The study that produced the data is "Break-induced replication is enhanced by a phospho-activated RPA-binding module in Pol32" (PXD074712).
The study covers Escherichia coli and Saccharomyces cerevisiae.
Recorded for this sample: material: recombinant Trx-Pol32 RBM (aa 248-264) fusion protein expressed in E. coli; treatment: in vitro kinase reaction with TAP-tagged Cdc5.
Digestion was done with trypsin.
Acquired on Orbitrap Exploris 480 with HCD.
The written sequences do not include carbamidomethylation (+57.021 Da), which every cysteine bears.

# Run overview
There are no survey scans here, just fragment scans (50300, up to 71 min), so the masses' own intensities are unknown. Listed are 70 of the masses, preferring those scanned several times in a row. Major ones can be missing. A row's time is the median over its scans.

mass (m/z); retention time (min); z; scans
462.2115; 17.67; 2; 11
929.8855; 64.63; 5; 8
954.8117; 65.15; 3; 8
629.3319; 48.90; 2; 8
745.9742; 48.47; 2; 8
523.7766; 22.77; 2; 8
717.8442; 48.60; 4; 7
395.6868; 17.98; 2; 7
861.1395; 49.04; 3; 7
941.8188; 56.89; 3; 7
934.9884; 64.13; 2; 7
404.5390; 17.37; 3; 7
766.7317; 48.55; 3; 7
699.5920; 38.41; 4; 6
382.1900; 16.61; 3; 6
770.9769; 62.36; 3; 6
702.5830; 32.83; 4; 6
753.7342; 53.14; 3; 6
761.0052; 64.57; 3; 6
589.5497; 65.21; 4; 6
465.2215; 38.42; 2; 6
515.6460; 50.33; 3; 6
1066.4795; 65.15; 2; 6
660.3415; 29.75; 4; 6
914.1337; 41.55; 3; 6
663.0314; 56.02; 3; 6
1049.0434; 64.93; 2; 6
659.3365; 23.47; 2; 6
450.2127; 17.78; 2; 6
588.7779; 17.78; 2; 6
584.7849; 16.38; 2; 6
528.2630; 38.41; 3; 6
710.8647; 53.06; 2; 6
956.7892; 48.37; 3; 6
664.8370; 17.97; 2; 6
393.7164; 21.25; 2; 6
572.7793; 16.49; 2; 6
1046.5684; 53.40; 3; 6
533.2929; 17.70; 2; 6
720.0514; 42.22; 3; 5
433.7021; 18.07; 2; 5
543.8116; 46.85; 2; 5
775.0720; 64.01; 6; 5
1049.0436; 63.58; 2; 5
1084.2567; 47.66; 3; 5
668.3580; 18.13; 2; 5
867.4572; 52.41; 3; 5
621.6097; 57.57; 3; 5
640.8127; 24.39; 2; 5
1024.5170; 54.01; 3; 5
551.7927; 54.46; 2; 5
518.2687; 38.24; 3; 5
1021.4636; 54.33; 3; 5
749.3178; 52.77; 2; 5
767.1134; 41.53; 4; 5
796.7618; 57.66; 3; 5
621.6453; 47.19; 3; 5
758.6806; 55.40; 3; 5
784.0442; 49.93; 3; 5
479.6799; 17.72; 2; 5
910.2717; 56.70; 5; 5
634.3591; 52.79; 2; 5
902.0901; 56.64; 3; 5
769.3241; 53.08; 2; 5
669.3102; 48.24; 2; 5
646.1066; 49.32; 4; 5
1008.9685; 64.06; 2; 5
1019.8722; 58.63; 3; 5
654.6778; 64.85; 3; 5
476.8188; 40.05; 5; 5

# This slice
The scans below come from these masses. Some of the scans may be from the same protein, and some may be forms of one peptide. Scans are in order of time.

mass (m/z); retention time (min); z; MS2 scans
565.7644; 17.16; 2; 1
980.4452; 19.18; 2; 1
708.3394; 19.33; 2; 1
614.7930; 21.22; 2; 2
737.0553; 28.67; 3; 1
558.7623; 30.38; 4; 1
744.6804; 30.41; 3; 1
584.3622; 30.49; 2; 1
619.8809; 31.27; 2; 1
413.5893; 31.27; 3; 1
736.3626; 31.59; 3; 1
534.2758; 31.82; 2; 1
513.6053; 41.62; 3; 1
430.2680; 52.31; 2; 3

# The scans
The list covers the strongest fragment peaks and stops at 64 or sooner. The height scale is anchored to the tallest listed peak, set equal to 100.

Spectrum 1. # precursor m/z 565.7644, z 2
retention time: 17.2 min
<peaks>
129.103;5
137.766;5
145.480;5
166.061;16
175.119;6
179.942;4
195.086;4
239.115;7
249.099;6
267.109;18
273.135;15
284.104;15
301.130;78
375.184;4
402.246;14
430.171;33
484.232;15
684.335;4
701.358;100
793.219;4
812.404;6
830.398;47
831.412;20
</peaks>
Best hit: YHEPSDNLR (prob. 0.99)
Source protein: UDP-N-acetylmuramoyl-L-alanyl-D-glutamate--2,6-diaminopimelate ligase (murE, P22188)
Assignments:
ion	m/z
y1	175.119
y3	402.246
y6	701.358
y7	830.398
y8(2+)	484.232
b2	301.130
b3	430.171
y6-NH3	684.335
a2	273.135
int HE-CO	239.115
int HE-H2O	249.099
int HE	267.109

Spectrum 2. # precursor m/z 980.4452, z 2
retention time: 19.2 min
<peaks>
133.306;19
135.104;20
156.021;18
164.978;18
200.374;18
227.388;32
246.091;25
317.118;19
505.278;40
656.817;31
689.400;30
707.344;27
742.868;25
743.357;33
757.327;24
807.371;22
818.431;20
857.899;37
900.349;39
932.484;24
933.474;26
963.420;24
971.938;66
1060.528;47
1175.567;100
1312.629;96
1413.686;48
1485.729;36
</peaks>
Best hit: MNTEATHDQNEALTTGAR (prob. 0.99)
Source protein: Cytoskeleton protein RodZ (rodZ, Q7ABM8)
Assignments:
ion	m/z
y5	505.278
y7	689.400
y8	818.431
y9	932.484
y10	1060.528
y11	1175.567
y12	1312.629
y12(2+)	656.817
y13	1413.686
y13(2+)	707.344
y14(2+)	742.868
y15(2+)	807.371
y16(2+)	857.899
b2	246.091
b8	900.349
p-NH3(2+)	971.938

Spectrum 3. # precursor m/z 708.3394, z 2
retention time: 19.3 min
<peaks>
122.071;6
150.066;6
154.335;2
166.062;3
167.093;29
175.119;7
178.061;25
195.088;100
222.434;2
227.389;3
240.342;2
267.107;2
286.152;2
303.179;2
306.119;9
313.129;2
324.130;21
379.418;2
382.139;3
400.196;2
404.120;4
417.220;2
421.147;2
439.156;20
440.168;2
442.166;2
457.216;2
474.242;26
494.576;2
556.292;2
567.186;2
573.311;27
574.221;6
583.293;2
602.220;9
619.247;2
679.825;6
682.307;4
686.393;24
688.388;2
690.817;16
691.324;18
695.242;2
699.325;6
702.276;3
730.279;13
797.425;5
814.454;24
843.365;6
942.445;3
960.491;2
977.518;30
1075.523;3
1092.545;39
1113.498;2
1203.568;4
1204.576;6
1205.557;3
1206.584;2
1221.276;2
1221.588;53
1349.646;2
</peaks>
Best hit: GHEDYQIVGNQR (prob. 0.99)
Source protein: UDP-N-acetylmuramoyl-L-alanyl-D-glutamate--2,6-diaminopimelate ligase (murE, P22188)
Assignments:
ion	m/z
y1	175.119
y2	303.179
y3	417.220
y4	474.242
y5	573.311
y6	686.393
y7	814.454
y8	977.518
y9	1092.545
y10	1221.588
y11(2+)	679.825
b2	195.088
b3	324.130
b4	439.156
b5	602.220
b6	730.279
b7	843.365
b10	1113.498
y2-NH3	286.152
y3-NH3	400.196
y4-NH3	457.216
y7-NH3	797.425
y8-NH3	960.491
y9-NH3	1075.523
y10-H2O	1203.568
b3-H2O	306.119
b4-H2O	421.147
a2	167.093
p-H2O(2+)	699.325
int HE	267.107
int HED	382.139
y10-H2O isotope	1204.576

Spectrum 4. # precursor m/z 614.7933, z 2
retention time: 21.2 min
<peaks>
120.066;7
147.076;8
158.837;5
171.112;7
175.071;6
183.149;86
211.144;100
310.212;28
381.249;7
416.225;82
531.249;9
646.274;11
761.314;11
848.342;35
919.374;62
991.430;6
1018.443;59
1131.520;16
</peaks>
Best hit: PLVASDDDPSGR (prob. 0.99)
Source protein: Anaerobic glycerol-3-phosphate dehydrogenase subunit A (glpA, P0A9C1)
Assignments:
ion	m/z
y4	416.225
y5	531.249
y6	646.274
y7	761.314
y8	848.342
y9	919.374
y10	1018.443
y11	1131.520
b2	211.144
b3	310.212
b4	381.249
a2	183.149
int VA	171.112

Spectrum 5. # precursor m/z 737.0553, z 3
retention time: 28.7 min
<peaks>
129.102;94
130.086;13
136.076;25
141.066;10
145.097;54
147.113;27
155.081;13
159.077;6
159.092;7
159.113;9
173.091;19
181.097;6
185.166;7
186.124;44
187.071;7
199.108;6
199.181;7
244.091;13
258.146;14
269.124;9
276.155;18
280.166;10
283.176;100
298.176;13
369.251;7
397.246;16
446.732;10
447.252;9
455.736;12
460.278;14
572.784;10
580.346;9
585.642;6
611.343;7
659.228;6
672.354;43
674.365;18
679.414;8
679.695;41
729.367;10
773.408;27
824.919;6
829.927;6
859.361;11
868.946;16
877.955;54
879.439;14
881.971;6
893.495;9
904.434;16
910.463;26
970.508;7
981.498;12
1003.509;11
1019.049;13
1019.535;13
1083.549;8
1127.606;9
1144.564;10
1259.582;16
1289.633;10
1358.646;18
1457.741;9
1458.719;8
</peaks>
Best hit: TAPGKPTVVVDYAHTPDALEK (prob. 0.99)
Source protein: UDP-N-acetylmuramoyl-L-alanyl-D-glutamate--2,6-diaminopimelate ligase (murE, P22188)
Assignments:
ion	m/z
y1	147.113
y2	276.155
y4	460.278
y6	672.354
y7	773.408
y8	910.463
y8(2+)	455.736
y9	981.498
y10	1144.564
y10(2+)	572.784
y11	1259.582
y12	1358.646
y13	1457.741
y13(2+)	729.367
y16(2+)	877.955
y18(2+)	970.508
y19(2+)	1019.049
y19(3+)	679.695
b2	173.091
y1-H2O	129.102
y1-NH3	130.086
y2-H2O	258.146
y8-H2O(2+)	446.732
y16-H2O(2+)	868.946
b2-H2O	155.081
a2	145.097
int DA-CO	159.077
int PT-H2O	181.097
int GK	186.124
int DA	187.071
int PT	199.108
int PTV-H2O	280.166
int PGK	283.176
int PTV	298.176
int PTVV	397.246
int PGKPTV	580.346
int PTVVVD	611.343
imm. Y	136.076

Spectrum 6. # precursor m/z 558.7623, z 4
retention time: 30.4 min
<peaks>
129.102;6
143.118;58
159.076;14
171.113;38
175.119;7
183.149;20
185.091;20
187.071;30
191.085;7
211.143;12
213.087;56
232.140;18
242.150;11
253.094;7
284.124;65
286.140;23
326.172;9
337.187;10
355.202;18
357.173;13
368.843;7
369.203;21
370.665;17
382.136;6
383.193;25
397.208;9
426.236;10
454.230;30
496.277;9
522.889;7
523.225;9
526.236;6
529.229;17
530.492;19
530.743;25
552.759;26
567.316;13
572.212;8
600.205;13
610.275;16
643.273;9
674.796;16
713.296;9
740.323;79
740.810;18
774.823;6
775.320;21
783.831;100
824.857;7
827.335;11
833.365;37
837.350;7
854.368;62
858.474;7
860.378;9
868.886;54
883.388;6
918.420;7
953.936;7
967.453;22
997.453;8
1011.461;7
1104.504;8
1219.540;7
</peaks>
Best hit: LPDAVAVSMEDHINPNCHGR (prob. 0.99)
Source protein: UDP-N-acetylmuramoyl-L-alanyl-D-glutamate--2,6-diaminopimelate ligase (murE, P22188)
Assignments:
ion	m/z
y1	175.119
y2	232.140
y3	369.203
y4	529.229
y5	643.273
y6	740.323
y6(2+)	370.665
y7	854.368
y8	967.453
y9	1104.504
y9(2+)	552.759
y9(3+)	368.843
y10	1219.540
y10(2+)	610.275
y11(2+)	674.796
y13(2+)	783.831
y13(3+)	522.889
y14(2+)	833.365
y15(2+)	868.886
y16(2+)	918.420
y17(2+)	953.936
y18(2+)	1011.461
y19(4+)	530.492
b2	211.143
b3	326.172
b4	397.208
b5	496.277
b6	567.316
y7-NH3	837.350
y13-H2O(2+)	774.823
y13-NH3(2+)	775.320
y14-NH3(2+)	824.857
y15-NH3(2+)	860.378
a2	183.149
int AV-CO	143.118
int DA-CO	159.076
int AV	171.113
int PD-CO	185.091
int DA	187.071
int PD	213.087
int AVA	242.150
int DH	253.094
int PDA	284.124
int DAV	286.140
int EDH	382.136
int PDAV	383.193
int PDAVA	454.230
y13(3+) isotope	523.225
y19(4+) isotope	530.743

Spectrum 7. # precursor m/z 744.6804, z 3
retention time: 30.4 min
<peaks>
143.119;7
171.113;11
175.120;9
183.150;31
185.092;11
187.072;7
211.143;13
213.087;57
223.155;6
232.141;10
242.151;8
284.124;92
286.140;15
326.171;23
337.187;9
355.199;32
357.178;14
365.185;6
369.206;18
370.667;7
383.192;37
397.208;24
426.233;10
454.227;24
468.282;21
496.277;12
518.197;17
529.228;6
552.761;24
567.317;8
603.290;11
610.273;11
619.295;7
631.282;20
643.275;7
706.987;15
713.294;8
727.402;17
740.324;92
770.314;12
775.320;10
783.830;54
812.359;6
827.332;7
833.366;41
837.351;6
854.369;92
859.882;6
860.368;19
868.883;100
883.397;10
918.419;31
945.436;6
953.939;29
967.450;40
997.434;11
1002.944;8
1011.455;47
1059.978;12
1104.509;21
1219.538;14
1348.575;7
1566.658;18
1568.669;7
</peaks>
Same neutral mass as scan 6, at another charge and at about the same time. Recurring here: scan 6's y10, y10(2+), y13(2+), y14(2+), y15(2+), y16(2+), y17(2+) and y18(2+).
Best hit: LPDAVAVSMEDHINPNCHGR (prob. 0.99)
Source protein: UDP-N-acetylmuramoyl-L-alanyl-D-glutamate--2,6-diaminopimelate ligase (murE, P22188)
Assignments:
ion	m/z
y1	175.120
y2	232.141
y4	529.228
y5	643.275
y6	740.324
y6(2+)	370.667
y7	854.369
y8	967.450
y9	1104.509
y9(2+)	552.761
y10	1219.538
y10(2+)	610.273
y11	1348.575
y13	1566.658
y13(2+)	783.830
y14(2+)	833.366
y15(2+)	868.883
y16(2+)	918.419
y17(2+)	953.939
y18(2+)	1011.455
y19(2+)	1059.978
y19(3+)	706.987
b2	211.143
b3	326.171
b4	397.208
b5	496.277
b6	567.317
y7-NH3	837.351
y13-NH3(2+)	775.320
y15-H2O(2+)	859.882
y15-NH3(2+)	860.368
y18-NH3(2+)	1002.944
a2	183.150
a5	468.282
int AV-CO	143.119
int AV	171.113
int PD-CO	185.092
int DA	187.072
int PD	213.087
int AVA	242.151
int PDA	284.124
int DAV	286.140
int DAVA	357.178
int PDAV	383.192
int PDAVA	454.227

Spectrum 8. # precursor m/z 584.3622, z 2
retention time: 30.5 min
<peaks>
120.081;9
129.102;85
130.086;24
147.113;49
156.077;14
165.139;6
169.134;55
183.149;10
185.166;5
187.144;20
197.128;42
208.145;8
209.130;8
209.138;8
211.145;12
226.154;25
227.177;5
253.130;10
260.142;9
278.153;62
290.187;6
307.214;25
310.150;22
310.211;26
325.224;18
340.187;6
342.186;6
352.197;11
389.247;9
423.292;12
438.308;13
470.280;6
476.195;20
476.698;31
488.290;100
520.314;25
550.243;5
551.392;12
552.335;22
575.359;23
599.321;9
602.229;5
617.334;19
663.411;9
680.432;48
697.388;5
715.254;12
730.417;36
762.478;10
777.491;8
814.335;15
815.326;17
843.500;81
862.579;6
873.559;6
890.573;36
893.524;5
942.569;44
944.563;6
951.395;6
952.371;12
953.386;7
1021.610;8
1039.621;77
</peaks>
Best hit: KPVLLEPIMK (prob. 0.99)
Source protein: Elongation factor G (fusA, P0A6N0)
Assignments:
ion	m/z
y1	147.113
y2	278.153
y4	488.290
y5	617.334
y6	730.417
y7	843.500
y8	942.569
y9	1039.621
y9(2+)	520.314
b2	226.154
b3	325.224
b4	438.308
b5	551.392
b6	680.432
b7	777.491
b7(2+)	389.247
b8	890.573
b9	1021.610
y1-H2O	129.102
y1-NH3	130.086
y2-H2O	260.142
y4-H2O	470.280
y5-H2O	599.321
b2-H2O	208.145
b2-NH3	209.130
b3-H2O	307.214
b6-NH3	663.411
a8	862.579
p-H2O(2+)	575.359
int PV-CO	169.134
int PI-CO	183.149
int PV	197.128
int PI	211.145
int LL	227.177
int PVL	310.211
int LEP	340.187
int PIM	342.186
int PVLLE	552.335

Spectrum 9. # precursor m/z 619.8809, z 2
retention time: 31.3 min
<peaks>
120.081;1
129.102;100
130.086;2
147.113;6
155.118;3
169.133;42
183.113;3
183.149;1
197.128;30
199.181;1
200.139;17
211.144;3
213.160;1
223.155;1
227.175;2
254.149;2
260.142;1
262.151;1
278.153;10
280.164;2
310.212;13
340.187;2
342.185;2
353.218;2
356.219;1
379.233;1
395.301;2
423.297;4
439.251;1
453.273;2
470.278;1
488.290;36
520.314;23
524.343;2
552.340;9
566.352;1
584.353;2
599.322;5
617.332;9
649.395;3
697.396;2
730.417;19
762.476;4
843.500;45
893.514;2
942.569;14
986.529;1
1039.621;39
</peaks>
Relative to scan 8, the neutral mass is about 71.04 Da heavier. Recurring here: scan 8's y2, y4, y5, y6, y7, y8, y9 and y9(2+).
Best hit: AKPVLLEPIMK (prob. 0.99)
Source protein: Elongation factor G (fusA, P0A6N0)
Assignments:
ion	m/z
y1	147.113
y2	278.153
y4	488.290
y5	617.332
y6	730.417
y7	843.500
y8	942.569
y9	1039.621
y9(2+)	520.314
b2	200.139
y1-H2O	129.102
y1-NH3	130.086
y2-H2O	260.142
y4-H2O	470.278
y5-H2O	599.322
b2-NH3	183.113
b3-NH3	280.164
b4-NH3	379.233
int PV-CO	169.133
int PI-CO	183.149
int PV	197.128
int LL-CO	199.181
int PI	211.144
int VL	213.160
int LL	227.175
int PVL	310.212
int LEP	340.187
int PIM	342.185
int LLE	356.219
int PVLL	423.297
int LLEP	453.273
int PVLLE	552.340
int PVLLEP	649.395

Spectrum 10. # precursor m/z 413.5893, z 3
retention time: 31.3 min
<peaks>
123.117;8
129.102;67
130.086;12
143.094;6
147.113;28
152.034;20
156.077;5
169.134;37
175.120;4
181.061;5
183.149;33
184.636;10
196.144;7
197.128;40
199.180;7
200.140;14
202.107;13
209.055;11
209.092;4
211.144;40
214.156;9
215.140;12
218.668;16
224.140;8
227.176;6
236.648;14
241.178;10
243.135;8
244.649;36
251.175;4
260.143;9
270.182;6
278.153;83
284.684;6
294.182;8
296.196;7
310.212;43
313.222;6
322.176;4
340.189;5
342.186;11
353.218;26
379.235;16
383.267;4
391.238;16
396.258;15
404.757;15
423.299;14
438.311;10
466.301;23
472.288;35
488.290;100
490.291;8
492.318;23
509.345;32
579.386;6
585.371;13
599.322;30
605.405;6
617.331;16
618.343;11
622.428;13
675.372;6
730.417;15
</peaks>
The same neutral mass as scan 9, in a different charge state and at about the same time. The peaks in common include scan 9's b2, y1, y2, y4, y5 and y6.
Best hit: AKPVLLEPIMK (prob. 0.99)
Source protein: Elongation factor G (fusA, P0A6N0)
Assignments:
ion	m/z
y1	147.113
y2	278.153
y3	391.238
y4	488.290
y4(2+)	244.649
y5	617.331
y6	730.417
b2	200.140
b4	396.258
b5	509.345
b6	622.428
y1-H2O	129.102
y1-NH3	130.086
y2-H2O	260.143
y5-H2O	599.322
b4-NH3	379.235
b5-NH3	492.318
b6-NH3	605.405
int PV-CO	169.134
int PI-CO	183.149
int PV	197.128
int LL-CO	199.180
int PI	211.144
int LE-CO	215.140
int LL	227.176
int LE	243.135
int PVL	310.212
int LEP-H2O	322.176
int LEP	340.189
int PIM	342.186
int PVLL	423.299

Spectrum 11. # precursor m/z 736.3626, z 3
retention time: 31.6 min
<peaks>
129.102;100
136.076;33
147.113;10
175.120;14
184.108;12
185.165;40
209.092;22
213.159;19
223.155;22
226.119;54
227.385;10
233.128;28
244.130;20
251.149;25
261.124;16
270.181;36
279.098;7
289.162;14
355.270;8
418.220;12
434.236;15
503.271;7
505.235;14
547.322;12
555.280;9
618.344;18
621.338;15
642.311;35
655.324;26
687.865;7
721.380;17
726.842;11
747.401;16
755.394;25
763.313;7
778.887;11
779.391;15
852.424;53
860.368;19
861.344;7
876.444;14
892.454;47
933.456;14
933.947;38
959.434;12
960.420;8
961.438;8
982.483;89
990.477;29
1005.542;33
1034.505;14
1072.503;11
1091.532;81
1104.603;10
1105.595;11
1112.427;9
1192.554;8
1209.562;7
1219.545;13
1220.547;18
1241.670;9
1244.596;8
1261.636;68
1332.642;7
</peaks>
Best hit: DKPYFDAEHVIHISHGWR (prob. 0.99)
Source protein: Glycerol-1-phosphate phosphohydrolase 1 (GPP1, P41277, Saccharomyces cerevisiae)
Assignments:
ion	m/z
y1	175.120
y3	418.220
y4	555.280
y5	642.311
y6	755.394
y7	892.454
y8	1005.542
y8(2+)	503.271
y9	1104.603
y10	1241.670
y10(2+)	621.338
y12(2+)	721.380
y13(2+)	778.887
y14(2+)	852.424
y15(2+)	933.947
y16(2+)	982.483
y16(3+)	655.324
b2	244.130
b12(2+)	726.842
b2-H2O	226.119
imm. Y	136.076
y13(2+) isotope	779.391

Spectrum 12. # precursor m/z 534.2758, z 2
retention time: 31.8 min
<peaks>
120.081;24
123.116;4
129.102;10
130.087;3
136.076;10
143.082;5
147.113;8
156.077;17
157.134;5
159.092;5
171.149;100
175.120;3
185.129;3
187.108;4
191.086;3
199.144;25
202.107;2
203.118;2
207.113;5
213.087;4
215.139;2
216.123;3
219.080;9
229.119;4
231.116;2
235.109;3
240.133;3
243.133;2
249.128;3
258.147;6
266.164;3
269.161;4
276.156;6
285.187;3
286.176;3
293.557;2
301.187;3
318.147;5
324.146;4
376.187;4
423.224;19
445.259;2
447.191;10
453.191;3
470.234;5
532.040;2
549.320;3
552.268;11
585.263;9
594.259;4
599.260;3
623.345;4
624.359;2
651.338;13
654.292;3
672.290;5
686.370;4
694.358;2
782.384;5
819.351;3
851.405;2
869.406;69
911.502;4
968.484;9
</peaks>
Best hit: VVSMVEFEK (prob. 0.99)
Source protein: ATP-dependent zinc metalloprotease FtsH (ftsH, P0AAI3)
Assignments:
ion	m/z
y1	147.113
y2	276.156
y3	423.224
y4	552.268
y5	651.338
y6	782.384
y7	869.406
y8	968.484
b2	199.144
b3	286.176
y1-H2O	129.102
y1-NH3	130.087
y2-H2O	258.147
y7-H2O	851.405
a2	171.149
int VS	187.108
int SM-CO	191.086
int SM	219.080
int VE	229.119
int MV	231.116
int VSM	318.147
int VEF	376.187
int SMVE	447.191
imm. F	120.081

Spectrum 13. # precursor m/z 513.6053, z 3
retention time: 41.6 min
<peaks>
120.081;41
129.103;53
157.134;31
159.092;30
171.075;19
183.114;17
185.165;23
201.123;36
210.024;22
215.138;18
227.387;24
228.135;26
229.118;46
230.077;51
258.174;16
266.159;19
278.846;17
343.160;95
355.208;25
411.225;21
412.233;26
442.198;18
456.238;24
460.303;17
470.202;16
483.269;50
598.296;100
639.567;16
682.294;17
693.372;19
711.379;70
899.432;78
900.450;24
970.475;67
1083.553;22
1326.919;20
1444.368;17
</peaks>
Best hit: INDILAGMLDAGHAK (prob. 0.99)
Source protein: UDP-N-acetylmuramoyl-L-alanyl-D-glutamate--2,6-diaminopimelate ligase (murE, P22188)
Assignments:
ion	m/z
y3	355.208
y4	412.233
y5	483.269
y6	598.296
y7	711.379
y9	899.432
y10	970.475
y11	1083.553
b2	228.135
b3	343.160
b4	456.238
y1-H2O	129.103
y2-NH3	201.123
y7-H2O	693.372
int DI	229.118
int ND	230.077

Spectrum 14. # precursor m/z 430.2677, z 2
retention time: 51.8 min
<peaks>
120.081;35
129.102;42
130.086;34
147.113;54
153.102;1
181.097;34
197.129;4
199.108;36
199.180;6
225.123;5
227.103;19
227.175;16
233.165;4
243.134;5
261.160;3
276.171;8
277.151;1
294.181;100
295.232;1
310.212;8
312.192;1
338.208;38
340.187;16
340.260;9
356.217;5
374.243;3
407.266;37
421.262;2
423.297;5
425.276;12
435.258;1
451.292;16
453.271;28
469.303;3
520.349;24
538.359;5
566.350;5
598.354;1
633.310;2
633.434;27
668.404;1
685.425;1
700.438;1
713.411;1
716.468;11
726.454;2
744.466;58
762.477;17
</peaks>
Best hit: ILPEIFK (prob. 0.85)
Source protein: Importin subunit beta-4 (KAP123, P40069, Saccharomyces cerevisiae)
Assignments:
ion	m/z
y1	147.113
y2	294.181
y3	407.266
b2	227.175
b4	453.271
b5	566.350
y1-H2O	129.102
y1-NH3	130.086
y2-H2O	276.171
b4-H2O	435.258
a2	199.180
a4	425.276
a5	538.359
p-H2O(2+)	421.262
int PE-CO	199.108
int EI-H2O	225.123
int PE	227.103
int IF-CO	233.165
int EI	243.134
int IF	261.160
int LPE	340.187
imm. F	120.081

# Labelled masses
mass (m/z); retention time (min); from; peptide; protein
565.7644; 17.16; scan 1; YHEPSDNLR; murE
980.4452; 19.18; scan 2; MNTEATHDQNEALTTGAR; rodZ
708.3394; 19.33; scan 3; GHEDYQIVGNQR; murE
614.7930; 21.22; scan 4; PLVASDDDPSGR; glpA
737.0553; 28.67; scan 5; TAPGKPTVVVDYAHTPDALEK; murE
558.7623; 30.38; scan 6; LPDAVAVSMEDHINPNCHGR; murE
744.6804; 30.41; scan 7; LPDAVAVSMEDHINPNCHGR; murE
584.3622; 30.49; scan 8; KPVLLEPIMK; fusA
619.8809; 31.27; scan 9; AKPVLLEPIMK; fusA
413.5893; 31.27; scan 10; AKPVLLEPIMK; fusA
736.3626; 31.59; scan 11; DKPYFDAEHVIHISHGWR; GPP1
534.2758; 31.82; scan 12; VVSMVEFEK; ftsH
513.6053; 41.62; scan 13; INDILAGMLDAGHAK; murE
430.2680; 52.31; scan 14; ILPEIFK; KAP123

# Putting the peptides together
- Scans 1, 3, 5, 6, 7 and 13: 5 peptides of UDP-N-acetylmuramoyl-L-alanyl-D-glutamate--2,6-diaminopimelate ligase (murE, P22188). These scans cover residues 102-110, 253-272, 347-367, 425-439 and 467-478 of its 495 residues.
- Scans 8, 9 and 10: 2 peptides of Elongation factor G (fusA, P0A6N0). These scans cover residues 608-618 of its 704 residues.